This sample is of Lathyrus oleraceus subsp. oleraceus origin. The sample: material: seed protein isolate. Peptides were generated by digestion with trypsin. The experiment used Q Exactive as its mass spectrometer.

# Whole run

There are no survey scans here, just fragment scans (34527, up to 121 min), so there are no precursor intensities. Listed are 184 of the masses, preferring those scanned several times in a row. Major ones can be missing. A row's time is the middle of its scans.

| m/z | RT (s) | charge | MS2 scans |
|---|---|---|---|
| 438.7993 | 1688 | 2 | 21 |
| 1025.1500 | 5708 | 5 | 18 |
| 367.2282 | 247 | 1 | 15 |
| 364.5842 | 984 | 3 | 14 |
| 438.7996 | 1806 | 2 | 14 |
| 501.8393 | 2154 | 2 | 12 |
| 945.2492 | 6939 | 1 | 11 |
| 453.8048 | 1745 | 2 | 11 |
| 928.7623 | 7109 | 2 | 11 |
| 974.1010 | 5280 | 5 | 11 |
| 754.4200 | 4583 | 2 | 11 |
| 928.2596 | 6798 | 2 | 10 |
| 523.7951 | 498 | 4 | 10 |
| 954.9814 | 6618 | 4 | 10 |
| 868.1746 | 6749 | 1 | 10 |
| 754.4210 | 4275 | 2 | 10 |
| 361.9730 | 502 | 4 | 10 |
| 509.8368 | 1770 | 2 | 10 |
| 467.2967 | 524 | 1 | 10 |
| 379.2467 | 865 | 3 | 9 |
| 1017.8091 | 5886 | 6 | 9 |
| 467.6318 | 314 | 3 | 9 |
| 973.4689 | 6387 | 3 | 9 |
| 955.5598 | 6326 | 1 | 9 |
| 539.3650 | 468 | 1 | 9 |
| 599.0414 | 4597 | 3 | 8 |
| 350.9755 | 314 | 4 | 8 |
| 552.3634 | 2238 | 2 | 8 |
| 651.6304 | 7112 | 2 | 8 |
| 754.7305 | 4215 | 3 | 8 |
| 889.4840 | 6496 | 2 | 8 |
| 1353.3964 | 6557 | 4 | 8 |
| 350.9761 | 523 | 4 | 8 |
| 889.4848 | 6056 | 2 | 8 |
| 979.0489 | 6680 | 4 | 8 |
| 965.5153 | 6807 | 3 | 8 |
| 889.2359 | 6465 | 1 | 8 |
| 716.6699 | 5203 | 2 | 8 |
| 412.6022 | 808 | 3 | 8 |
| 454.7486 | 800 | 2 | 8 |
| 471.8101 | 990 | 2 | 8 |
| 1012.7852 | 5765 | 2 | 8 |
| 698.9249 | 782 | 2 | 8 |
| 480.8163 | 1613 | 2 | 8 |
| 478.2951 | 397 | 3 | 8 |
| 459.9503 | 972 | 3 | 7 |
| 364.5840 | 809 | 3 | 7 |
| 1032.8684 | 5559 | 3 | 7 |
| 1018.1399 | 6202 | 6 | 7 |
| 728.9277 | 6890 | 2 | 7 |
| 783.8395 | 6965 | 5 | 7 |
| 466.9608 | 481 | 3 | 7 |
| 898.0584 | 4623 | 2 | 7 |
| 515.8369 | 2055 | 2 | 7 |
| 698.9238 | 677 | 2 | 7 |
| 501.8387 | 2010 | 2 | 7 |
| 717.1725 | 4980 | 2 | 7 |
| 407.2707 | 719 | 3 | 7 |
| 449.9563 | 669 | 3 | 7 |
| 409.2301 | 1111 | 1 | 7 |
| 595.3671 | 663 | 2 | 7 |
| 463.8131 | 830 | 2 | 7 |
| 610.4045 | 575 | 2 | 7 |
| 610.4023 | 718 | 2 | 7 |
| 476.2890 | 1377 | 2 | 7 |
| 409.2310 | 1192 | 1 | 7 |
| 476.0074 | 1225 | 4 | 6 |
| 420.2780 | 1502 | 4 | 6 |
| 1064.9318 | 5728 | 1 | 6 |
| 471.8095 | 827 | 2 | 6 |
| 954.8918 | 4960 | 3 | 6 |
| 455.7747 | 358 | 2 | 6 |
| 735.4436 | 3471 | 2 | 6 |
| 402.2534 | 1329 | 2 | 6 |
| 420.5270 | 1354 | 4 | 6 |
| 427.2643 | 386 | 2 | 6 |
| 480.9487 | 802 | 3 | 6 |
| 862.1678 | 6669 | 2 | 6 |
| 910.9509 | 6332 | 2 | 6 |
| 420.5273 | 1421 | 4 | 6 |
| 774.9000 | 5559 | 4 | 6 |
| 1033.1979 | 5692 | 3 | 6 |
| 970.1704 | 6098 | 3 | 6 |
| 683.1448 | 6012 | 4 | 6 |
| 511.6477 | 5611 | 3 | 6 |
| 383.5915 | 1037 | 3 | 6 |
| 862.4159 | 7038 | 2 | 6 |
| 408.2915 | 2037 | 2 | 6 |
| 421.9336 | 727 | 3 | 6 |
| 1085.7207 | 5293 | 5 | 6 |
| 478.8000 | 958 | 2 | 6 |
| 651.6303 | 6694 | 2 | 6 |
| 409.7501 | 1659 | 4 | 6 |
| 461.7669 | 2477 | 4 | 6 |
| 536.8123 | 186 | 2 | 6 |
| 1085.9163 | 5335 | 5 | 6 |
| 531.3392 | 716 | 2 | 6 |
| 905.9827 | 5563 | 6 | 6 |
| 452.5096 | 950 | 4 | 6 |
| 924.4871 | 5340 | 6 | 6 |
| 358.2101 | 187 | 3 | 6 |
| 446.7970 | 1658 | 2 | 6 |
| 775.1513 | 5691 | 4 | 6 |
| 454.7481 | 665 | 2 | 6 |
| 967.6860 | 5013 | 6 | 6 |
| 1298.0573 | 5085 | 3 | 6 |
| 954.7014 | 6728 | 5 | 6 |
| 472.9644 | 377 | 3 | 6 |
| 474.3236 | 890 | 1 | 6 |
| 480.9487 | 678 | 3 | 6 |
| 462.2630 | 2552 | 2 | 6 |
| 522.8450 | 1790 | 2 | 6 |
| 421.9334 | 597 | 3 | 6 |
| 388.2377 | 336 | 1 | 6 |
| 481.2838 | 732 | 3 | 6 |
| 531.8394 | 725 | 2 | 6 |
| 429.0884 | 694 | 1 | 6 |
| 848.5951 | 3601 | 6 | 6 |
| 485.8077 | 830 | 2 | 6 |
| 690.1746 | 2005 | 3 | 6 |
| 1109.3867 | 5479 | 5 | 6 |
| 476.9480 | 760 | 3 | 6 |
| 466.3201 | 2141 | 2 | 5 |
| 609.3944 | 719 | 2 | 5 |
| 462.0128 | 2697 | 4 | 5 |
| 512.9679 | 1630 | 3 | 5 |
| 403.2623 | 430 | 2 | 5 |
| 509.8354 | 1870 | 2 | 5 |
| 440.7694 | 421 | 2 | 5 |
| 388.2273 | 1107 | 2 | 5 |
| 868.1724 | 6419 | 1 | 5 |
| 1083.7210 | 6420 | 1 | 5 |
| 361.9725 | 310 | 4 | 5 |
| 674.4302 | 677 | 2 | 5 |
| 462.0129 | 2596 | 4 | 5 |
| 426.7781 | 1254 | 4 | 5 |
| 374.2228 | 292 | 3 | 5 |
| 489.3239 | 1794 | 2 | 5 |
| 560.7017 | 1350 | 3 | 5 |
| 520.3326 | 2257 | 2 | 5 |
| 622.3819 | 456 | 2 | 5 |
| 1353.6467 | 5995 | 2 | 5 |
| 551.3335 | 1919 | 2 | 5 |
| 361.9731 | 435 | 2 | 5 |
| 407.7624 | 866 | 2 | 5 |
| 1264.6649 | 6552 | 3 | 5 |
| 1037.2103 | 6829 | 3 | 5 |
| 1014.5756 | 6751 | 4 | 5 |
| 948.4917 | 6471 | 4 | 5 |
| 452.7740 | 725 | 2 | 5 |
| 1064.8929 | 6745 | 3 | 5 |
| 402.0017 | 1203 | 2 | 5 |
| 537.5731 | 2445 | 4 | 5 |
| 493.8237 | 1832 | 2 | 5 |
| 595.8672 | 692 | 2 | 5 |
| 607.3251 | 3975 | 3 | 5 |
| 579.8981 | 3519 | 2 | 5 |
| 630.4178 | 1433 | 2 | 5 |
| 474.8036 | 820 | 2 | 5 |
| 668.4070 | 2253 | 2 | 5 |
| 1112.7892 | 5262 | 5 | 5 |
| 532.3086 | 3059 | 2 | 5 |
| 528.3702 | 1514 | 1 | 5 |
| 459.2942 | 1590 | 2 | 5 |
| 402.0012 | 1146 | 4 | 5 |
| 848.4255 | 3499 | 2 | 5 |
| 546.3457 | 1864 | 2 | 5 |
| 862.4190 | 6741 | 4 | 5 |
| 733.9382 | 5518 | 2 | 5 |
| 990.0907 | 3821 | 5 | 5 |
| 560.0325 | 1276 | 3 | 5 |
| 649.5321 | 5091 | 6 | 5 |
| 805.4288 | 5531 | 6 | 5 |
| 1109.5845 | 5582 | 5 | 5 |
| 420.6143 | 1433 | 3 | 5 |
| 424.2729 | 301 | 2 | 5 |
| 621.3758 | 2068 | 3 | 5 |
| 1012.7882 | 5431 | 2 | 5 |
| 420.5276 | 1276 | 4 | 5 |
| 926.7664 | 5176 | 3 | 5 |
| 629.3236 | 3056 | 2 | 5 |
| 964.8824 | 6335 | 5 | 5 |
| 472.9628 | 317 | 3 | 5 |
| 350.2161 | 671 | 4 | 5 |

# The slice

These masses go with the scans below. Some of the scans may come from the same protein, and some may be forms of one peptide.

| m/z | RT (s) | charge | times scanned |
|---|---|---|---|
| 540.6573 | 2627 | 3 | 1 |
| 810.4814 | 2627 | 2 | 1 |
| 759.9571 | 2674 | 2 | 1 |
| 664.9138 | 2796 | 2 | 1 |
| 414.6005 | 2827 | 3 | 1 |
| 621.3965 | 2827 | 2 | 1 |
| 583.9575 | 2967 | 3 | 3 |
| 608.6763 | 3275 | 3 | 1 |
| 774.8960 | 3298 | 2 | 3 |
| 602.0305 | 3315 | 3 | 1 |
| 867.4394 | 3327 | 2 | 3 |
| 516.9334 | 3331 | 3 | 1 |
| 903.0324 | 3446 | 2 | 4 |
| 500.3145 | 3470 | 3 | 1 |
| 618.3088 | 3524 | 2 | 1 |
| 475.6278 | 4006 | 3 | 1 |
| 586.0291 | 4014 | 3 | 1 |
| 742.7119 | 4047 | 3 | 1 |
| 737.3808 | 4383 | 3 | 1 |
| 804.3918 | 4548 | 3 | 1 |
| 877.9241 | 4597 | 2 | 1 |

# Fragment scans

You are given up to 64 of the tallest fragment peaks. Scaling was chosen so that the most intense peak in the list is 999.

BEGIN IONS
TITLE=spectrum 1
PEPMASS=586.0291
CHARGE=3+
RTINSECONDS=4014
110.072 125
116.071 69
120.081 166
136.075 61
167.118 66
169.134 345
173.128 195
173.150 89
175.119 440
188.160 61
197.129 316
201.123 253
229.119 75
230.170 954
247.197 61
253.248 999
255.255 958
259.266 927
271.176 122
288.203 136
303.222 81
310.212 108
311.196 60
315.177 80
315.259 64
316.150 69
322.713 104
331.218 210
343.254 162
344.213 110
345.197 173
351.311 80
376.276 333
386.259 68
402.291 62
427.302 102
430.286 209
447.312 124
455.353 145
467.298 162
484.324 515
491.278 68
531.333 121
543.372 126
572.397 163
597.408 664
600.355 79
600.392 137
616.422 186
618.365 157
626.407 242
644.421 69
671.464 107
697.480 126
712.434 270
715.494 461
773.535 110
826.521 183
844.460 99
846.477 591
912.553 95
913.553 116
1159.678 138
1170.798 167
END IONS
Match: [TMT6plex]-IK[Lactyl]TVTSLDLPVLR [75%]
Protein: Legumin A2 (LEGA2, P15838) (or a close relative), if the peptide is right
Assignments: 175.119 is y1; 230.170 is intact tag; 271.176 is y2-17; 288.203 is y2; 310.212 is internal-LPV; 315.259 is a1; 316.150 is internal-SLD; 322.713 is b3(2+); 343.254 is b1; 467.298 is y4-17; 484.324 is y4; 543.372 is b2; 597.408 is y5; 616.422 is a3; 626.407 is b3-18; 644.421 is b3; 712.434 is y6; 826.521 is b5-18; 912.553 is y8; 913.553 is b6-18; 1159.678 is b8

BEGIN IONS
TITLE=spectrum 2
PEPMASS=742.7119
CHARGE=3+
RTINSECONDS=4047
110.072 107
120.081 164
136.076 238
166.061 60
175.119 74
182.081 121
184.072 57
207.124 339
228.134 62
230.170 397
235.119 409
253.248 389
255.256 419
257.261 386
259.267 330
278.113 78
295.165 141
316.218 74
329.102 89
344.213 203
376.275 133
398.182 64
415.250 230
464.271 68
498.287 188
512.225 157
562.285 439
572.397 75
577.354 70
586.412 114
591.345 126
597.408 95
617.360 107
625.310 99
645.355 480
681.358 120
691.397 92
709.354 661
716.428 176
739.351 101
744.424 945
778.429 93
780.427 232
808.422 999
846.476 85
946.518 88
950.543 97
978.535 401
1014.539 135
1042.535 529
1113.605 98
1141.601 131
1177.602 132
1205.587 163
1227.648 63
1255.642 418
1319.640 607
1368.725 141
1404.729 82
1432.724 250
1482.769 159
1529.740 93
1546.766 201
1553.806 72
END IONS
Match: [TMT6plex]-NAM[Oxidation]FVPHYNLNANSIIY [99%]
Protein: Legumin A2 (LEGA2, P15838) (or a close relative)
Assignments: 110.072 is H immonium; 120.081 is F immonium; 136.076 is Y immonium; 182.081 is y1; 230.170 is intact tag; 295.165 is y2; 316.218 is a1; 344.213 is b1; 398.182 is internal-PHY; 415.250 is b2; 498.287 is b3-64; 512.225 is internal-PHYN; 562.285 is b3; 625.310 is internal-PHYNL; 645.355 is b4-64; 681.358 is a4; 709.354 is b4; 739.351 is internal-PHYNLN; 744.424 is b5-64; 780.427 is a5; 808.422 is b5; 978.535 is b7-64; 1014.539 is a7; 1042.535 is b7; 1141.601 is b8-64; 1177.602 is a8; 1205.587 is b8; 1255.642 is b9-64; 1319.640 is b9; 1368.725 is b10-64; 1404.729 is a10; 1432.724 is b10; 1482.769 is b11-64; 1529.740 is b11-17; 1546.766 is b11; 1553.806 is b12-64

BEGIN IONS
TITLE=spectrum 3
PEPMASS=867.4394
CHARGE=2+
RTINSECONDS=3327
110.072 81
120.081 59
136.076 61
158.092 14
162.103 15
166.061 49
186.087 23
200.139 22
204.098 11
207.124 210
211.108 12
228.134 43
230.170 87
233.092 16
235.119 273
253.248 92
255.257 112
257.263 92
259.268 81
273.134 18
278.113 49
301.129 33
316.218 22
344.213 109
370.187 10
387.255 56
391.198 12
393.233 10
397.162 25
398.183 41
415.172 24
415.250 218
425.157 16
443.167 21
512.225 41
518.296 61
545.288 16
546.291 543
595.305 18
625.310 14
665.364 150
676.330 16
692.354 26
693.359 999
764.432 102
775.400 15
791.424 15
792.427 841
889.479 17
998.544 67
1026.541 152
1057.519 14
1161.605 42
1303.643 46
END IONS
Match: [TMT6plex]-NAMFVPHYNLNAN [99%]
Protein: Legumin A2 (LEGA2, P15838) (or a close relative)
Assignments: 110.072 is H immonium; 120.081 is F immonium; 136.076 is Y immonium; 186.087 is y2-18; 200.139 is internal-NL-28; 204.098 is y2; 207.124 is internal-PH-28; 228.134 is internal-NL; 230.170 is intact tag; 235.119 is internal-PH; 273.134 is internal-HY-28; 278.113 is internal-YN; 301.129 is internal-HY; 316.218 is a1; 344.213 is b1; 387.255 is a2; 391.198 is internal-YNL; 398.183 is internal-PHY; 415.172 is internal-HYN; 415.250 is b2; 512.225 is internal-PHYN; 518.296 is a3; 546.291 is b3; 595.305 is b8(2+); 625.310 is internal-PHYNL; 665.364 is a4; 676.330 is b4-17; 693.359 is b4; 764.432 is a5; 775.400 is b5-17; 792.427 is b5; 889.479 is b6; 998.544 is a7; 1026.541 is b7; 1303.643 is b9

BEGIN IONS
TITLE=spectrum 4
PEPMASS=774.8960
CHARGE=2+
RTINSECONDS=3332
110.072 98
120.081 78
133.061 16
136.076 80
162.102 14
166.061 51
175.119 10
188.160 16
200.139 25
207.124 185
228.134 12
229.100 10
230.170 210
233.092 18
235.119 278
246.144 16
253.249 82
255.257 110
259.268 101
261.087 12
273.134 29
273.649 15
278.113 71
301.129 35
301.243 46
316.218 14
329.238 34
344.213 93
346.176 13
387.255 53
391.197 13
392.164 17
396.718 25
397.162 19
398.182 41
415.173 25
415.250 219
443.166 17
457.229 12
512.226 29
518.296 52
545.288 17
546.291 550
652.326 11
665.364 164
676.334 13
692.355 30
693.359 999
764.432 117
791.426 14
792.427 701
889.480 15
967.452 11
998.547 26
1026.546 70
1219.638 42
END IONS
Compared with scan 3, the neutral mass is about 185.09 Da lighter. Recurring here: scan 3's b1, b2, b3, b4, b5, b6 and b7.
Match: [TMT6plex]-NAMFVPHYNLN [99%]
Protein: Legumin A2 (LEGA2, P15838) (or a close relative)
Assignments: 110.072 is H immonium; 120.081 is F immonium; 133.061 is y1; 136.076 is Y immonium; 207.124 is internal-PH-28; 228.134 is y2-18; 230.170 is intact tag; 235.119 is internal-PH; 246.144 is y2; 273.134 is internal-HY-28; 278.113 is internal-YN; 301.129 is internal-HY; 316.218 is a1; 344.213 is b1; 387.255 is a2; 391.197 is internal-YNL; 398.182 is internal-PHY; 415.173 is internal-HYN; 415.250 is b2; 512.226 is internal-PHYN; 518.296 is a3; 546.291 is b3; 652.326 is b9(2+); 665.364 is a4; 676.334 is b4-17; 693.359 is b4; 764.432 is a5; 792.427 is b5; 889.480 is b6; 998.547 is a7; 1026.546 is b7

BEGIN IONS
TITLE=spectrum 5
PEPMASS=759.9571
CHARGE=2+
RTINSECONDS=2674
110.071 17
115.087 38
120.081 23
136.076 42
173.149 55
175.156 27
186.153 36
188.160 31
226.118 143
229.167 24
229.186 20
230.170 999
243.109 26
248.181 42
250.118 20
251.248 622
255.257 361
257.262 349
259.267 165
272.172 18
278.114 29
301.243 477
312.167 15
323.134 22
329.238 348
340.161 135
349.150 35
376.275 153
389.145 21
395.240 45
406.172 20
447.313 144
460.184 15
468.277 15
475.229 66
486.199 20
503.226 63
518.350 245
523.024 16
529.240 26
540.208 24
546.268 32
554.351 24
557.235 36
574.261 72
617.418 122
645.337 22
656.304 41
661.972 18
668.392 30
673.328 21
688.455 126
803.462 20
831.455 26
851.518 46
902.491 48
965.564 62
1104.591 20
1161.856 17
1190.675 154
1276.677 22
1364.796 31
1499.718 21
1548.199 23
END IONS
Match: [TMT6plex]-VPQNYAVAAK[TMT6plex] [99%]
Protein: Legumin A2 (LEGA2, P15838) (or a close relative)
Assignments: 136.076 is Y immonium; 230.170 is intact tag; 301.243 is a1; 329.238 is b1; 340.161 is internal-PQN; 349.150 is internal-NYA; 376.275 is y1; 406.172 is internal-QNY; 447.313 is y2; 503.226 is internal-PQNY; 518.350 is y3; 554.351 is b3; 574.261 is internal-PQNYA; 617.418 is y4; 668.392 is b4; 673.328 is internal-PQNYAV; 688.455 is y5; 803.462 is a5; 831.455 is b5; 851.518 is y6; 902.491 is b6; 965.564 is y7; 1190.675 is y9

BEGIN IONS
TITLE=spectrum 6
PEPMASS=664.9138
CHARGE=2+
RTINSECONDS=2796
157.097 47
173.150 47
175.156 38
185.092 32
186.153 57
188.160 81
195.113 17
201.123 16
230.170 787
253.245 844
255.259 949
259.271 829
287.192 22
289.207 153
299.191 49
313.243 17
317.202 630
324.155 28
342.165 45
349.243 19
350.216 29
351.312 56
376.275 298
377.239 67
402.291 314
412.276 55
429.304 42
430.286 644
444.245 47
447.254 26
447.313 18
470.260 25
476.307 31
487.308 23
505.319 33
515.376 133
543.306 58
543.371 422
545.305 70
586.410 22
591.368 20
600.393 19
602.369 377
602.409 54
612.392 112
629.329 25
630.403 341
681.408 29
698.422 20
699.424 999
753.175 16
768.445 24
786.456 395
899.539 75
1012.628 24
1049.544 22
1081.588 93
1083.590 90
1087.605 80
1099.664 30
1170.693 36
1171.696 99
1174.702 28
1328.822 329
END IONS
Match: [TMT6plex]-SIISPPEK[TMT6plex] [99%]
Protein: Legumin A2 (LEGA2, P15838) (or a close relative)
Assignments: 157.097 is internal-SP-28; 185.092 is internal-SP; 195.113 is internal-PP; 201.123 is internal-IS; 230.170 is intact tag; 289.207 is a1; 317.202 is b1; 324.155 is internal-PPE; 350.216 is y4(2+); 376.275 is y1; 402.291 is a2; 412.276 is b2-18; 430.286 is b2; 487.308 is y2-18; 505.319 is y2; 515.376 is a3; 543.371 is b3; 602.369 is y3; 602.409 is a4; 612.392 is b4-18; 630.403 is b4; 681.408 is y4-18; 699.424 is y4; 768.445 is y5-18; 786.456 is y5; 899.539 is y6; 1012.628 is y7; 1328.822 is prec

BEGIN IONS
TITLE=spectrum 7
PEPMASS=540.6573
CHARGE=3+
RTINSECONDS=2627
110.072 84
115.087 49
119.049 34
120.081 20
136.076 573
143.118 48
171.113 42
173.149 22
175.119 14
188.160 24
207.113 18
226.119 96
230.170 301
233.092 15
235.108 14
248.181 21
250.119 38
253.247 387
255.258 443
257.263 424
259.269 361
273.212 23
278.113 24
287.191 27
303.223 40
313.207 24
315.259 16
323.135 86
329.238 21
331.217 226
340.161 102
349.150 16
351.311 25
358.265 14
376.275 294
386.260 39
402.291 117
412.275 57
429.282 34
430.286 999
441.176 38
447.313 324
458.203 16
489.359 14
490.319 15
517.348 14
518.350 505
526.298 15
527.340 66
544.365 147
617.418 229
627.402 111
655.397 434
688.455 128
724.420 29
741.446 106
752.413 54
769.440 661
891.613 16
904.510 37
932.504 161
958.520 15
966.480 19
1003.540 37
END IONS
Compared with scan 5, this peptide measures about 101.05 Da heavier. Shared peaks include that scan's y1, y2, y3, y4 and y5. Moved by the same mass: scan 5's b1 to 430.286 (b2 here), b3 to 655.397 (b4 here), b4 to 769.440 (b5 here), b5 to 932.504 (b6 here), b6 to 1003.540 (b7 here).
Match: [TMT6plex]-TVPQNYAVAAK[TMT6plex] [99%]
Protein: Legumin A2 (LEGA2, P15838) (or a close relative)
Assignments: 136.076 is Y immonium; 143.118 is internal-AV-28; 171.113 is internal-AV; 207.113 is internal-YA-28; 226.119 is internal-PQ; 230.170 is intact tag; 235.108 is internal-YA; 250.119 is internal-NY-28; 278.113 is internal-NY; 303.223 is a1; 331.217 is b1; 340.161 is internal-PQN; 349.150 is internal-NYA; 358.265 is y1-18; 376.275 is y1; 402.291 is a2; 412.275 is b2-18; 430.286 is b2; 447.313 is y2; 518.350 is y3; 527.340 is b3; 617.418 is y4; 627.402 is a4; 655.397 is b4; 688.455 is y5; 741.446 is a5; 752.413 is b5-17; 769.440 is b5; 904.510 is a6; 932.504 is b6; 1003.540 is b7

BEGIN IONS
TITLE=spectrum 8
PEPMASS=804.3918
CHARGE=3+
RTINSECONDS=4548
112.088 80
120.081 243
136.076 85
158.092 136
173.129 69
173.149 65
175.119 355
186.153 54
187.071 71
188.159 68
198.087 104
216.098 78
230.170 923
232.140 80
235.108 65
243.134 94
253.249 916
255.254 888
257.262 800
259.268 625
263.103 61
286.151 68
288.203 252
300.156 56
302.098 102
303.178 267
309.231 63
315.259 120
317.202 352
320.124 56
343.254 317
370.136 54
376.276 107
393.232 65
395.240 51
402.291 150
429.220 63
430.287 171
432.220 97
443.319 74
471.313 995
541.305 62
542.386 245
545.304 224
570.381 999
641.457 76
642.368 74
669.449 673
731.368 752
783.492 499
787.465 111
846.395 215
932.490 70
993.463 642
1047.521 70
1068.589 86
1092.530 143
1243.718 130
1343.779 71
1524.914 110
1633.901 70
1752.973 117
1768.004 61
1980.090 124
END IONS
Match: [+229.1629]-LQVVNC[+45.9877]N[+0.9840]GNTVFDGELEAGR [85%]
Protein: Legumin A2 (LEGA2, P15838) (or a close relative)
Assignments: 112.088 is R-17 immonium; 120.081 is F immonium; 158.092 is y1-17; 175.119 is y1; 187.071 is internal-GE; 198.087 is internal-NT-18; 216.098 is internal-NT; 230.170 is intact tag; 232.140 is y2; 235.108 is internal-FD-28; 243.134 is internal-EL; 263.103 is internal-FD; 286.151 is y3-17; 300.156 is internal-GEL; 302.098 is internal-DGE; 303.178 is y3; 315.259 is a1; 320.124 is internal-FDG; 343.254 is b1; 432.220 is y4; 443.319 is a2; 471.313 is b2; 542.386 is a3; 545.304 is y5; 570.381 is b3; 641.457 is a4; 669.449 is b4; 731.368 is y7; 783.492 is b5; 846.395 is y8; 932.490 is b6; 993.463 is y9; 1047.521 is b7; 1092.530 is y10

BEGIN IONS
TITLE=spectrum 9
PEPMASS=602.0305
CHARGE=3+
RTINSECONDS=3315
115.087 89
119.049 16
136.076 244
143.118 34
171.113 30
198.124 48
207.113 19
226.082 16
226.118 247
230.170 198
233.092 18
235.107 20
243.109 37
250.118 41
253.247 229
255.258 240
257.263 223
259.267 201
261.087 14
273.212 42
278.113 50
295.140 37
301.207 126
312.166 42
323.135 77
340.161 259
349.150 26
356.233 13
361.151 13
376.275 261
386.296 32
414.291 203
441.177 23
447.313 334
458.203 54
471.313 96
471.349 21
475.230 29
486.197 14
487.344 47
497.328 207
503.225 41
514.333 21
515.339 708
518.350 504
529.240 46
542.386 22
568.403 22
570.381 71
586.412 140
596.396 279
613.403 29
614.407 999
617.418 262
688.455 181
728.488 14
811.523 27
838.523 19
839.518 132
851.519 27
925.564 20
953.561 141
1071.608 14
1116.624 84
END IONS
Compared with scan 7, this peptide measures about 184.12 Da heavier. The peaks in common include scan 7's y1, y2, y3, y4 and y5. Moved by the same mass: that scan's b1 to 515.339 (b3 here), b2 to 614.407 (b4 here), b4 to 839.518 (b6 here), b5 to 953.561 (b7 here), b6 to 1116.624 (b8 here).
Match: [TMT6plex]-ALTVPQNYAVAAK[TMT6plex] [99%]
Protein: Legumin A2 (LEGA2, P15838) (or a close relative)
Assignments: 136.076 is Y immonium; 143.118 is internal-AV-28; 171.113 is internal-AV; 198.124 is internal-PQ-28; 207.113 is internal-YA-28; 226.118 is internal-PQ; 230.170 is intact tag; 235.107 is internal-YA; 243.109 is internal-QN; 250.118 is internal-NY-28; 273.212 is a1; 278.113 is internal-NY; 301.207 is b1; 340.161 is internal-PQN; 349.150 is internal-NYA; 376.275 is y1; 386.296 is a2; 414.291 is b2; 447.313 is y2; 487.344 is a3; 497.328 is b3-18; 503.225 is internal-PQNY; 515.339 is b3; 518.350 is y3; 586.412 is a4; 596.396 is b4-18; 614.407 is b4; 617.418 is y4; 688.455 is y5; 811.523 is a6; 839.518 is b6; 851.519 is y6; 925.564 is a7; 953.561 is b7; 1116.624 is b8

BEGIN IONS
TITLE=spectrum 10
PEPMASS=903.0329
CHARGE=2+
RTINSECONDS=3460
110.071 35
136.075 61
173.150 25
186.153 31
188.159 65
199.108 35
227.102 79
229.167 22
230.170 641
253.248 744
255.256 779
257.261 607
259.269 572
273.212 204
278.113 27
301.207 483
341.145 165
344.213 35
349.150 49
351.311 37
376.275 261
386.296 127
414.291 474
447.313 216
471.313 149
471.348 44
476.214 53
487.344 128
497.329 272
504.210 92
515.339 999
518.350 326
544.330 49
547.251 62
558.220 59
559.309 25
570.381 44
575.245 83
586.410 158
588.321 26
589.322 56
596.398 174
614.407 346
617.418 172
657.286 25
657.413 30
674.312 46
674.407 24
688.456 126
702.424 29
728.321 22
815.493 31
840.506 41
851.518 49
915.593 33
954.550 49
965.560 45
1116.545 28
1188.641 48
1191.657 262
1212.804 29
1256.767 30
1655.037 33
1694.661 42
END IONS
Compared with scan 9, the neutral mass is about 0.98 Da heavier. The peaks in common include scan 9's b3, b4, y1, y2, y3, y4, y5 and y6. Shifted by that mass: that scan's b6 to 840.506, b7 to 954.550.
Match: [TMT6plex]-ALTVPQ[Deamidated]NYAVAAK[TMT6plex] [98%]
Protein: Legumin A2 (LEGA2, P15838) (or a close relative)
Assignments: 136.075 is Y immonium; 199.108 is internal-PQ[Deamidated]-28; 227.102 is internal-PQ[Deamidated]; 230.170 is intact tag; 273.212 is a1; 278.113 is internal-NY; 301.207 is b1; 341.145 is internal-PQ[Deamidated]N; 349.150 is internal-NYA; 376.275 is y1; 386.296 is a2; 414.291 is b2; 447.313 is y2; 487.344 is a3; 497.329 is b3-18; 504.210 is internal-PQ[Deamidated]NY; 515.339 is b3; 518.350 is y3; 575.245 is internal-PQ[Deamidated]NYA; 586.410 is a4; 596.398 is b4-18; 614.407 is b4; 617.418 is y4; 674.312 is internal-PQ[Deamidated]NYAV; 688.456 is y5; 840.506 is b6; 851.518 is y6; 954.550 is b7; 965.560 is y7; 1188.641 is b9; 1191.657 is y9

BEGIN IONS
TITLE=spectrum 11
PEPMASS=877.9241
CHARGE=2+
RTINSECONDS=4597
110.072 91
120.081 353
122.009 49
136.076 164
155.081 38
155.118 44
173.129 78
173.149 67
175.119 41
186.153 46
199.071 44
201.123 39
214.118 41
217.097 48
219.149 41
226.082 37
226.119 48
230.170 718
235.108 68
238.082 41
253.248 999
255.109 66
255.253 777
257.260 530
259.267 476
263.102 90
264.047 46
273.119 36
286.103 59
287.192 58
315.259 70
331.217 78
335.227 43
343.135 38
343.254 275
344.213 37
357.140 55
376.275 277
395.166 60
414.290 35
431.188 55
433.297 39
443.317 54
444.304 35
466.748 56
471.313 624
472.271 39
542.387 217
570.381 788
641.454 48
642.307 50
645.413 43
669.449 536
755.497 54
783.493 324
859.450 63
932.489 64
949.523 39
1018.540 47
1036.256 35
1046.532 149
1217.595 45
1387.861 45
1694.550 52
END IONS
Compared with scan 8, this peptide measures about 656.32 Da lighter. Recurring here: that scan's b1, b2, b3, b4, b5 and b6.
Match: [+229.1629]-LQVVNC[+45.9877]NGNTVFDG [80%]
Protein: Legumin A2 (LEGA2, P15838) (or a close relative), if the peptide is right
Assignments: 120.081 is F immonium; 230.170 is intact tag; 255.109 is internal-GNT-18; 273.119 is internal-GNT; 315.259 is a1; 343.254 is b1; 443.317 is a2; 471.313 is b2; 542.387 is a3; 570.381 is b3; 641.454 is a4; 669.449 is b4; 755.497 is a5; 783.493 is b5; 932.489 is b6; 1018.540 is a7; 1046.532 is b7; 1217.595 is b9

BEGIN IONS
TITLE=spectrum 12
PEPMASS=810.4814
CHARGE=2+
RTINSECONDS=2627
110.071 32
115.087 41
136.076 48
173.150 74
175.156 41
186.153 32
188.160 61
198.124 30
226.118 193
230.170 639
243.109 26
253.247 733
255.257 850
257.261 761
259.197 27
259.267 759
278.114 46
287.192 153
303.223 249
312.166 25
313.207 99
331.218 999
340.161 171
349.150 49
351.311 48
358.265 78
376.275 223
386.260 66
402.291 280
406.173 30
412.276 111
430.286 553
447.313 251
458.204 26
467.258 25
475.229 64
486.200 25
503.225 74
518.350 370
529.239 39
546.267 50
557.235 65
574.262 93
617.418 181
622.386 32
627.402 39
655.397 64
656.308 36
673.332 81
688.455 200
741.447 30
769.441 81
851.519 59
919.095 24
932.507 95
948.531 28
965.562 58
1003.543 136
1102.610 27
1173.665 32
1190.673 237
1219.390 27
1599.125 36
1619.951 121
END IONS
The same neutral mass as scan 7, in a different charge state and at about the same time. Recurring here: that scan's b5, b6, b7, y1, y2, y3, y4 and y5.
Match: [TMT6plex]-TVPQNYAVAAK[TMT6plex] [99%]
Protein: Legumin A2 (LEGA2, P15838) (or a close relative)
Assignments: 136.076 is Y immonium; 198.124 is internal-PQ-28; 226.118 is internal-PQ; 230.170 is intact tag; 243.109 is internal-QN; 278.114 is internal-NY; 303.223 is a1; 331.218 is b1; 340.161 is internal-PQN; 349.150 is internal-NYA; 358.265 is y1-18; 376.275 is y1; 402.291 is a2; 406.173 is internal-QNY; 412.276 is b2-18; 430.286 is b2; 447.313 is y2; 503.225 is internal-PQNY; 518.350 is y3; 574.262 is internal-PQNYA; 617.418 is y4; 627.402 is a4; 655.397 is b4; 673.332 is internal-PQNYAV; 688.455 is y5; 741.447 is a5; 769.441 is b5; 851.519 is y6; 932.507 is b6; 948.531 is y7-17; 965.562 is y7; 1003.543 is b7; 1102.610 is b8; 1190.673 is y9; 1619.951 is prec

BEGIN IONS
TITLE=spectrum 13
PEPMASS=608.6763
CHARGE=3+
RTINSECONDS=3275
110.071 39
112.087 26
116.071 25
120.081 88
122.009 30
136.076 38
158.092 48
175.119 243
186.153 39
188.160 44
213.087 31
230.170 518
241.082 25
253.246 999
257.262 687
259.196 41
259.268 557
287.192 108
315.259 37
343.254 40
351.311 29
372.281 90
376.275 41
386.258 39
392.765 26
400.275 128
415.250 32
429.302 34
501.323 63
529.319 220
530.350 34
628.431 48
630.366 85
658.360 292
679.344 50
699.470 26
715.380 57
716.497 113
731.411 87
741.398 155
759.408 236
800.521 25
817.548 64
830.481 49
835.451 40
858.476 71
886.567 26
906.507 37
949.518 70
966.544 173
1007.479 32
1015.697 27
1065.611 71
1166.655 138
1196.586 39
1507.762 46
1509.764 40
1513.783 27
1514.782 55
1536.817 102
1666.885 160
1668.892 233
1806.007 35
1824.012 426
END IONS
Match: [+229.1629]-GLEETVC[+45.9877]TAK[+229.1629]LR [90%]
Protein: Legumin A2 (LEGA2, P15838) (or a close relative)
Assignments: 112.087 is R-17 immonium; 158.092 is y1-17; 175.119 is y1; 230.170 is intact tag; 259.196 is a1; 287.192 is b1; 372.281 is a2; 400.275 is b2; 501.323 is a3; 529.319 is b3; 530.350 is internal-TAK[+229.1629]; 628.431 is y3-17; 630.366 is a4; 658.360 is b4; 679.344 is internal-C[+45.9877]TAK[+229.1629]; 699.470 is y4-17; 716.497 is y4; 731.411 is a5; 741.398 is b5-18; 759.408 is b5; 800.521 is y5-17; 817.548 is y5; 830.481 is a6; 858.476 is b6; 949.518 is y6-17; 966.544 is y6; 1007.479 is b7; 1065.611 is y7; 1166.655 is y8; 1536.817 is b10; 1824.012 is prec

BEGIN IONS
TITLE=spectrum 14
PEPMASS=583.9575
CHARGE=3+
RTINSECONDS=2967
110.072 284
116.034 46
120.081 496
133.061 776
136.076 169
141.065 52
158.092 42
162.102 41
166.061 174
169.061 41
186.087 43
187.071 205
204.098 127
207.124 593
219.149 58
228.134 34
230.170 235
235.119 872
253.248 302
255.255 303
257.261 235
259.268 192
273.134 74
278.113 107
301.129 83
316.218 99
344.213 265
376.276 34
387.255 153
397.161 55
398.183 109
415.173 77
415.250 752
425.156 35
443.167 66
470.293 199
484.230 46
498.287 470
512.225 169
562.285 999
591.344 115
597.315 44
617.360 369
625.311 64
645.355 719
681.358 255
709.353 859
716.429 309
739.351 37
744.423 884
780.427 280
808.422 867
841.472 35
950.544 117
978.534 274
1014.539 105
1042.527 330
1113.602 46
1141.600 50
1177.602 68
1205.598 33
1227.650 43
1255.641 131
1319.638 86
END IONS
Relative to scan 3, this peptide measures about 15.99 Da heavier. The peaks in common include scan 3's b1, b2 and y2. Shifted by that mass: that scan's b3 to 562.285, b4 to 709.353, b5 to 808.422, b7 to 1042.527, b9 to 1319.638.
Match: [TMT6plex]-NAM[Oxidation]FVPHYNLNAN [99%]
Protein: Legumin A2 (LEGA2, P15838) (or a close relative)
Assignments: 110.072 is H immonium; 116.034 is y1-17; 120.081 is F immonium; 133.061 is y1; 136.076 is Y immonium; 186.087 is y2-18; 187.071 is y2-17; 204.098 is y2; 207.124 is internal-PH-28; 228.134 is internal-NL; 230.170 is intact tag; 235.119 is internal-PH; 273.134 is internal-HY-28; 278.113 is internal-YN; 301.129 is internal-HY; 316.218 is a1; 344.213 is b1; 387.255 is a2; 398.183 is internal-PHY; 415.173 is internal-HYN; 415.250 is b2; 498.287 is b3-64; 512.225 is internal-PHYN; 562.285 is b3; 625.311 is internal-PHYNL; 645.355 is b4-64; 681.358 is a4; 709.353 is b4; 739.351 is internal-PHYNLN; 744.423 is b5-64; 780.427 is a5; 808.422 is b5; 841.472 is b6-64; 978.534 is b7-64; 1014.539 is a7; 1042.527 is b7; 1141.600 is b8-64; 1177.602 is a8; 1205.598 is b8; 1255.641 is b9-64; 1319.638 is b9

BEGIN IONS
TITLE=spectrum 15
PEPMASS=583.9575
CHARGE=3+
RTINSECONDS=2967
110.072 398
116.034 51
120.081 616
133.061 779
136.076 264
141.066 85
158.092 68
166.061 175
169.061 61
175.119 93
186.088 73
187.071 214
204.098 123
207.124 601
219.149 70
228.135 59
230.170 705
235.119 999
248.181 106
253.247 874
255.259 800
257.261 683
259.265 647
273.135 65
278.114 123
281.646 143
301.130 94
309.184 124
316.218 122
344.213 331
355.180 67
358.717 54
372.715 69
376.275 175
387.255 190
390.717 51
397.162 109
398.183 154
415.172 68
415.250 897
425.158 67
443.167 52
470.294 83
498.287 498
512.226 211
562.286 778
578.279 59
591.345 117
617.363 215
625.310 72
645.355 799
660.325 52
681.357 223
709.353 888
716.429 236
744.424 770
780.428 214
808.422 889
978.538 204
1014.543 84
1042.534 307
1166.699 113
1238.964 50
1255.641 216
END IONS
Same precursor as scan 14 and at about the same time. Shared peaks include that scan's b1, b2, b3, b4, b5, b7, y1 and y2.
Match: [TMT6plex]-NAM[Oxidation]FVPHYNLNAN [99%]
Protein: Legumin A2 (LEGA2, P15838) (or a close relative)
Assignments: 110.072 is H immonium; 116.034 is y1-17; 120.081 is F immonium; 133.061 is y1; 136.076 is Y immonium; 186.088 is y2-18; 187.071 is y2-17; 204.098 is y2; 230.170 is intact tag; 316.218 is a1; 344.213 is b1; 387.255 is a2; 398.183 is internal-PHY; 415.172 is internal-HYN; 415.250 is b2; 498.287 is b3-64; 512.226 is internal-PHYN; 562.286 is b3; 578.279 is prec-17(3+); 625.310 is internal-PHYNL; 645.355 is b4-64; 660.325 is b9(2+); 681.357 is a4; 709.353 is b4; 744.424 is b5-64; 780.428 is a5; 808.422 is b5; 978.538 is b7-64; 1014.543 is a7; 1042.534 is b7; 1255.641 is b9-64

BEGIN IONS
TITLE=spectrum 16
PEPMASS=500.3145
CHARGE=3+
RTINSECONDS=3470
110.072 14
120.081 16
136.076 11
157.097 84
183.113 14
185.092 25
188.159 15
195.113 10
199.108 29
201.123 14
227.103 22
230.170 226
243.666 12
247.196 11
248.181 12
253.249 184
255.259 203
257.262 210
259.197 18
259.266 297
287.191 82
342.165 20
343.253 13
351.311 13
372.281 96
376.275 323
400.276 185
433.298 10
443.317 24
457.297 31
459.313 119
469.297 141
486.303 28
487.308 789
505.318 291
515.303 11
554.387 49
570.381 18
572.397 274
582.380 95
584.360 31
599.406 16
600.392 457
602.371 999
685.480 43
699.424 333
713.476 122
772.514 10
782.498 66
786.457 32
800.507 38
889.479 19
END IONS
Relative to scan 6, the neutral mass is about 170.11 Da heavier. The peaks in common include scan 6's y1, y2, y3, y4 and y5. Moved by the same mass: scan 6's b1 to 487.308 (b3 here), b2 to 600.392 (b4 here), b3 to 713.476 (b5 here), b4 to 800.507 (b6 here).
Match: [TMT6plex]-GLSIISPPEK[TMT6plex] [99%]
Protein: Legumin A2 (LEGA2, P15838) (or a close relative)
Assignments: 157.097 is internal-SP-28; 183.113 is internal-LS-18; 185.092 is internal-SP; 195.113 is internal-PP; 199.108 is internal-PE-28; 201.123 is internal-LS; 227.103 is internal-PE; 230.170 is intact tag; 259.197 is a1; 287.191 is b1; 372.281 is a2; 376.275 is y1; 400.276 is b2; 459.313 is a3; 469.297 is b3-18; 487.308 is b3; 505.318 is y2; 572.397 is a4; 582.380 is b4-18; 584.360 is y3-18; 600.392 is b4; 602.371 is y3; 685.480 is a5; 699.424 is y4; 713.476 is b5; 772.514 is a6; 782.498 is b6-18; 786.457 is y5; 800.507 is b6

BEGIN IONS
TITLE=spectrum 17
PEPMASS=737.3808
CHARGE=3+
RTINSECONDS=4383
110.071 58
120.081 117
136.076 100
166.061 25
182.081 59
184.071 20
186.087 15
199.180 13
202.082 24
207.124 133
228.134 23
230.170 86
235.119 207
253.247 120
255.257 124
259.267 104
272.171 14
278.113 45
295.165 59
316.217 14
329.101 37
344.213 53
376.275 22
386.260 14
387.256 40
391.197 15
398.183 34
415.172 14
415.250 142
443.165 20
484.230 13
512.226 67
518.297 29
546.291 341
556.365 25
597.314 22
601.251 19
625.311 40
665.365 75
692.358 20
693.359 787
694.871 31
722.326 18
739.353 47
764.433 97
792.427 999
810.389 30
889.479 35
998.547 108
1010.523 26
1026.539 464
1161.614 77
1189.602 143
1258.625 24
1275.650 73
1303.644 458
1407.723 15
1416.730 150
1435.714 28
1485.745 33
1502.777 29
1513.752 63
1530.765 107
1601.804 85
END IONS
Against scan 2, this peptide measures about 15.99 Da lighter. Recurring here: scan 2's b1, b2, y1 and y2. Shifted by that mass: that scan's b3 to 546.291, b4 to 693.359, b5 to 792.427, b7 to 1026.539, b8 to 1189.602.
Match: [TMT6plex]-NAMFVPHYNLNANSIIY [99%]
Protein: Legumin A2 (LEGA2, P15838) (or a close relative)
Assignments: 110.071 is H immonium; 120.081 is F immonium; 136.076 is Y immonium; 182.081 is y1; 184.071 is internal-NS-18; 186.087 is internal-NA; 202.082 is internal-NS; 207.124 is internal-PH-28; 228.134 is internal-NL; 230.170 is intact tag; 235.119 is internal-PH; 278.113 is internal-YN; 295.165 is y2; 316.217 is a1; 344.213 is b1; 387.256 is a2; 391.197 is internal-YNL; 398.183 is internal-PHY; 415.172 is internal-HYN; 415.250 is b2; 512.226 is internal-PHYN; 518.297 is a3; 546.291 is b3; 625.311 is internal-PHYNL; 665.365 is a4; 693.359 is b4; 739.353 is internal-PHYNLN; 764.433 is a5; 792.427 is b5; 889.479 is b6; 998.547 is a7; 1026.539 is b7; 1161.614 is a8; 1189.602 is b8; 1275.650 is a9; 1303.644 is b9; 1416.730 is b10; 1502.777 is a11; 1513.752 is b11-17; 1530.765 is b11; 1601.804 is b12

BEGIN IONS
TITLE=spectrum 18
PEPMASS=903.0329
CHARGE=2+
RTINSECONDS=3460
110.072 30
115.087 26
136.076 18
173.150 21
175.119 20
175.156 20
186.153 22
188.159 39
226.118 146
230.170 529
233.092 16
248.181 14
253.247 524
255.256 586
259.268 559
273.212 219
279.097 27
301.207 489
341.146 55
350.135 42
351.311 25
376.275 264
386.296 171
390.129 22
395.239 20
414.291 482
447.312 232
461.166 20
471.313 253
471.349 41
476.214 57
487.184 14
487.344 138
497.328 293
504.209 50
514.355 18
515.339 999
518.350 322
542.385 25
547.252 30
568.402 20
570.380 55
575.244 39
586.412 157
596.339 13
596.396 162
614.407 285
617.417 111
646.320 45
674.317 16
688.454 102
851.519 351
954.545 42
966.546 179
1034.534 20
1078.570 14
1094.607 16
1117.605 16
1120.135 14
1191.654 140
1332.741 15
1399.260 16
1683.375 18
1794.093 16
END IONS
The same precursor as scan 10 and at about the same time. A modification may sit on another residue here, which would move the fragments between the two sites. Shared peaks include that scan's b7, y1, y2, y3, y4, y5, y6 and y9.
Match: [TMT6plex]-ALTVPQN[Deamidated]YAVAAK[TMT6plex] [99%]
Protein: Legumin A2 (LEGA2, P15838) (or a close relative)
Assignments: 136.076 is Y immonium; 226.118 is internal-PQ; 230.170 is intact tag; 273.212 is a1; 279.097 is internal-N[Deamidated]Y; 301.207 is b1; 341.146 is internal-PQN[Deamidated]; 350.135 is internal-N[Deamidated]YA; 376.275 is y1; 386.296 is a2; 414.291 is b2; 447.312 is y2; 487.344 is a3; 497.328 is b3-18; 504.209 is internal-PQN[Deamidated]Y; 515.339 is b3; 518.350 is y3; 575.244 is internal-PQN[Deamidated]YA; 586.412 is a4; 596.396 is b4-18; 614.407 is b4; 617.417 is y4; 674.317 is internal-PQN[Deamidated]YAV; 688.454 is y5; 851.519 is y6; 954.545 is b7; 966.546 is y7; 1094.607 is y8; 1117.605 is b8; 1191.654 is y9

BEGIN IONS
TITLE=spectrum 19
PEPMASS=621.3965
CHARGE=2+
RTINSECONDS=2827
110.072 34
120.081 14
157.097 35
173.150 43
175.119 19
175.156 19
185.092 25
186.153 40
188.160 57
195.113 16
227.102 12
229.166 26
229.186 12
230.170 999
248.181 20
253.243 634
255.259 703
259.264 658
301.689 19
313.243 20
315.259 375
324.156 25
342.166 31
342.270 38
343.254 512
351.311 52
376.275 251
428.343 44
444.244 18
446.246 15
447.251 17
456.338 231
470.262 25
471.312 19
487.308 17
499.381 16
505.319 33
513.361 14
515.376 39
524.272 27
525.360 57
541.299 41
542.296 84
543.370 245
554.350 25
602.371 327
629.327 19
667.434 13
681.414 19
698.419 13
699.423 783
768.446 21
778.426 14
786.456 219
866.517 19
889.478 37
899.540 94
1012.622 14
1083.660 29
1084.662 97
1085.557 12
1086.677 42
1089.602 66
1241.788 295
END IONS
Against scan 6, this peptide measures about 87.03 Da lighter. Shared peaks include that scan's y1, y2, y3, y4, y5 and y6. Moved by the same mass: that scan's b2 to 343.254 (b1 here), b3 to 456.338 (b2 here), b4 to 543.370 (b3 here).
Match: [TMT6plex]-IISPPEK[TMT6plex] [99%]
Protein: Legumin A2 (LEGA2, P15838) (or a close relative)
Assignments: 157.097 is internal-SP-28; 185.092 is internal-SP; 195.113 is internal-PP; 227.102 is internal-PE; 230.170 is intact tag; 315.259 is a1; 324.156 is internal-PPE; 343.254 is b1; 376.275 is y1; 428.343 is a2; 456.338 is b2; 487.308 is y2-18; 505.319 is y2; 515.376 is a3; 525.360 is b3-18; 543.370 is b3; 602.371 is y3; 681.414 is y4-18; 699.423 is y4; 768.446 is y5-18; 786.456 is y5; 866.517 is b6; 899.540 is y6; 1241.788 is prec

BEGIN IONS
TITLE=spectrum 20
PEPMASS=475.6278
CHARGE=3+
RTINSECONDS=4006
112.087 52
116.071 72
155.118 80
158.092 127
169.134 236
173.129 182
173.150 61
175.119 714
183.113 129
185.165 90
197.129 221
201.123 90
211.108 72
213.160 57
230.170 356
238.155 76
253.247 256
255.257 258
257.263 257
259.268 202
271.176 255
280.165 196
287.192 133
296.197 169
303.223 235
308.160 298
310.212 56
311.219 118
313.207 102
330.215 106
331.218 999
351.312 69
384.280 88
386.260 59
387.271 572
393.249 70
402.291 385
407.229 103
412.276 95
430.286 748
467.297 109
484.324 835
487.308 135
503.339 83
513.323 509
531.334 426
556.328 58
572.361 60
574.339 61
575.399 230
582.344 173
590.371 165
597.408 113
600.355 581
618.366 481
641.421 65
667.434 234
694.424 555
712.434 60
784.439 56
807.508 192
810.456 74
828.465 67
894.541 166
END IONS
Match: [TMT6plex]-TVTSLD[Dehydrated]LPVLR [85%]
Protein: Legumin A2 (LEGA2, P15838) (or a close relative)
Assignments: 112.087 is R-17 immonium; 158.092 is y1-17; 169.134 is internal-PV-28; 173.129 is internal-VT-28; 175.119 is y1; 183.113 is internal-LD[Dehydrated]-28; 185.165 is internal-VL-28; 197.129 is internal-PV; 201.123 is internal-VT; 211.108 is internal-LD[Dehydrated]; 213.160 is internal-VL; 230.170 is intact tag; 271.176 is y2-17; 303.223 is a1; 308.160 is internal-D[Dehydrated]LP; 310.212 is internal-LPV; 331.218 is b1; 387.271 is y3; 402.291 is a2; 407.229 is internal-D[Dehydrated]LPV; 412.276 is b2-18; 430.286 is b2; 467.297 is y4-17; 484.324 is y4; 503.339 is a3; 513.323 is b3-18; 531.334 is b3; 590.371 is a4; 597.408 is y5; 600.355 is b4-18; 618.366 is b4; 694.424 is y6; 807.508 is y7; 810.456 is b6-18; 828.465 is b6; 894.541 is y8

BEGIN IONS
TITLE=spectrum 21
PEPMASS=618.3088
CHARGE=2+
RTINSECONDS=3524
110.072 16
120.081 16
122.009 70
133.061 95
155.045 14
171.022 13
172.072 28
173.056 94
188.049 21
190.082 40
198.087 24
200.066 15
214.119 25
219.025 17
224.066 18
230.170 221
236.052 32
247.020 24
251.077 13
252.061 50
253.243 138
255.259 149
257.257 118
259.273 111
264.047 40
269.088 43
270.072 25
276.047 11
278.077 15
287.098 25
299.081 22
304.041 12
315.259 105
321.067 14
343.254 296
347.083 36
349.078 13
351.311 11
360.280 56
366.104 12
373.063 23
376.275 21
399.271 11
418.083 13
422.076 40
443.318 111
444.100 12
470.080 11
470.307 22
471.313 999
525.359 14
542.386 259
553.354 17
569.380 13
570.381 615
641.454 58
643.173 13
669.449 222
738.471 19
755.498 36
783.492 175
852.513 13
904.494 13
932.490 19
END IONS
Compared with scan 8, the neutral mass is about 1175.55 Da lighter. Shared peaks include that scan's b1, b2, b3, b4, b5 and b6.
Match: [+229.1629]-LQVVNC[+45.9877]NGN [90%]
Protein: Legumin A2 (LEGA2, P15838) (or a close relative)
Assignments: 133.061 is y1; 172.072 is y2-18; 173.056 is y2-17; 190.082 is y2; 214.119 is internal-VN; 230.170 is intact tag; 236.052 is internal-NC[+45.9877]-28; 264.047 is internal-NC[+45.9877]; 287.098 is y3-17; 315.259 is a1; 321.067 is internal-C[+45.9877]NG; 343.254 is b1; 443.318 is a2; 471.313 is b2; 542.386 is a3; 553.354 is b3-17; 570.381 is b3; 641.454 is a4; 669.449 is b4; 755.498 is a5; 783.492 is b5; 904.494 is a6; 932.490 is b6

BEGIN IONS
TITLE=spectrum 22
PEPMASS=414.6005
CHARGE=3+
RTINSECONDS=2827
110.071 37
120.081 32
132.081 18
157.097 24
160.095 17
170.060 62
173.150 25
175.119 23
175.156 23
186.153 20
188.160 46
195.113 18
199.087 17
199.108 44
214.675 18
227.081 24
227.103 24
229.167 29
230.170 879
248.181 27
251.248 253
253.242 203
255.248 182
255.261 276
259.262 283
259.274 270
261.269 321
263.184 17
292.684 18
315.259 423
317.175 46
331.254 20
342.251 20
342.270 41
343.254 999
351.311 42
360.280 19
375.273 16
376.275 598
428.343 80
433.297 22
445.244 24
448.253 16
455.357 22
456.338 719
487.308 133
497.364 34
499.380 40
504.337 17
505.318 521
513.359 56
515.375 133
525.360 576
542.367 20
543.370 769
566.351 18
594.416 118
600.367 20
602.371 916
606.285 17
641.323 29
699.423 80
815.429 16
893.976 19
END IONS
Same neutral mass as scan 19, in a different charge state and at about the same time. Recurring here: scan 19's b1, b2, b3, y1, y2, y3 and y4.
Match: [TMT6plex]-IISPPEK[TMT6plex] [99%]
Protein: Legumin A2 (LEGA2, P15838) (or a close relative)
Assignments: 195.113 is internal-PP; 199.108 is internal-PE-28; 227.103 is internal-PE; 230.170 is intact tag; 292.684 is y3-18(2+); 315.259 is a1; 343.254 is b1; 376.275 is y1; 428.343 is a2; 456.338 is b2; 487.308 is y2-18; 505.318 is y2; 515.375 is a3; 525.360 is b3-18; 543.370 is b3; 602.371 is y3; 699.423 is y4

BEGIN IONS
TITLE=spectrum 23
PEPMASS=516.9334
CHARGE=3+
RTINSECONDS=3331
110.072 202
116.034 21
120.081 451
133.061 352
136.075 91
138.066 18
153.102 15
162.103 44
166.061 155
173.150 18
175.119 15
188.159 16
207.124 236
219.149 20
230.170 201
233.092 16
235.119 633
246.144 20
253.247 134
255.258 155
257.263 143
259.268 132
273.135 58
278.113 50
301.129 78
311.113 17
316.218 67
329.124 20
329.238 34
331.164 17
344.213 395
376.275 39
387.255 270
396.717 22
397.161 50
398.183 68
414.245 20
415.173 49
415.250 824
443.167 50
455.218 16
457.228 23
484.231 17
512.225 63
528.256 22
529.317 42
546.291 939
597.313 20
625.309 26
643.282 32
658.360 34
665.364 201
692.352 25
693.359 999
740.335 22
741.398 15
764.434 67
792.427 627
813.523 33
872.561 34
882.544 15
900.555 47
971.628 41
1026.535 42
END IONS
Same neutral mass as scan 4, in a different charge state and at about the same time. Recurring here: scan 4's b1, b2, b3, b4, b5, b7, y1 and y2.
Match: [TMT6plex]-NAMFVPHYNLN [99%]
Protein: Legumin A2 (LEGA2, P15838) (or a close relative)
Assignments: 110.072 is H immonium; 116.034 is y1-17; 120.081 is F immonium; 133.061 is y1; 136.075 is Y immonium; 207.124 is internal-PH-28; 230.170 is intact tag; 235.119 is internal-PH; 246.144 is y2; 273.135 is internal-HY-28; 278.113 is internal-YN; 301.129 is internal-HY; 316.218 is a1; 344.213 is b1; 387.255 is a2; 398.183 is internal-PHY; 415.173 is internal-HYN; 415.250 is b2; 512.225 is internal-PHYN; 528.256 is internal-HYNL; 546.291 is b3; 625.309 is internal-PHYNL; 643.282 is y5-17; 665.364 is a4; 693.359 is b4; 740.335 is y6-17; 764.434 is a5; 792.427 is b5; 1026.535 is b7

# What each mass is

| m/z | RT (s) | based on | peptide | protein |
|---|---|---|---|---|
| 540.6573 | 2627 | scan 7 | [TMT6plex]-TVPQNYAVAAK[TMT6plex] | LEGA2 (or a close relative) |
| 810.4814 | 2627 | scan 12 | [TMT6plex]-TVPQNYAVAAK[TMT6plex] | LEGA2 (or a close relative) |
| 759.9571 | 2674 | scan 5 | [TMT6plex]-VPQNYAVAAK[TMT6plex] | LEGA2 (or a close relative) |
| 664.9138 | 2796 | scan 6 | [TMT6plex]-SIISPPEK[TMT6plex] | LEGA2 (or a close relative) |
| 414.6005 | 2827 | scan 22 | [TMT6plex]-IISPPEK[TMT6plex] | LEGA2 (or a close relative) |
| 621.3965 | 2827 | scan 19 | [TMT6plex]-IISPPEK[TMT6plex] | LEGA2 (or a close relative) |
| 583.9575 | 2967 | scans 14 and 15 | [TMT6plex]-NAM[Oxidation]FVPHYNLNAN | LEGA2 (or a close relative) |
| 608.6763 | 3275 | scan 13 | [+229.1629]-GLEETVC[+45.9877]TAK[+229.1629]LR | LEGA2 (or a close relative) |
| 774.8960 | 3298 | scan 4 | [TMT6plex]-NAMFVPHYNLN | LEGA2 (or a close relative) |
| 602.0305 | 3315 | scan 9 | [TMT6plex]-ALTVPQNYAVAAK[TMT6plex] | LEGA2 (or a close relative) |
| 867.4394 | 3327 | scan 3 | [TMT6plex]-NAMFVPHYNLNAN | LEGA2 (or a close relative) |
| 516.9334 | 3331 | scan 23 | [TMT6plex]-NAMFVPHYNLN | LEGA2 (or a close relative) |
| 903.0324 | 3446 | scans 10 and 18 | [TMT6plex]-ALTVPQN[Deamidated]YAVAAK[TMT6plex] | LEGA2 (or a close relative) |
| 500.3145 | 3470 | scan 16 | [TMT6plex]-GLSIISPPEK[TMT6plex] | LEGA2 (or a close relative) |
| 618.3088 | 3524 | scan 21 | [+229.1629]-LQVVNC[+45.9877]NGN | LEGA2 (or a close relative) |
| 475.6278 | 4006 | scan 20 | [TMT6plex]-TVTSLD[Dehydrated]LPVLR | LEGA2 (or a close relative) |
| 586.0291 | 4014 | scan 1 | [TMT6plex]-IK[Lactyl]TVTSLDLPVLR (uncertain) | LEGA2 (or a close relative), if the peptide is right |
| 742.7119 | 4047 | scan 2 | [TMT6plex]-NAM[Oxidation]FVPHYNLNANSIIY | LEGA2 (or a close relative) |
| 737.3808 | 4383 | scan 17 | [TMT6plex]-NAMFVPHYNLNANSIIY | LEGA2 (or a close relative) |
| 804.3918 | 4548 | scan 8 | [+229.1629]-LQVVNC[+45.9877]N[+0.9840]GNTVFDGELEAGR | LEGA2 (or a close relative) |
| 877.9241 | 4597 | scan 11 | [+229.1629]-LQVVNC[+45.9877]NGNTVFDG (uncertain) | LEGA2 (or a close relative), if the peptide is right |

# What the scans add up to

- Scans 2, 3, 4, 5, 6, 7, 8, 9, 10, 12, 13, 14, 15, 16, 17, 18, 19, 20, 21, 22 and 23: 13 peptides of Legumin A2 (LEGA2, P15838). These scans cover residues 253-262, 336-347, 368-378, 392-408 and 416-448 of its 520 residues. Each could also come from a close relative. Scans 1 and 11 may belong here too.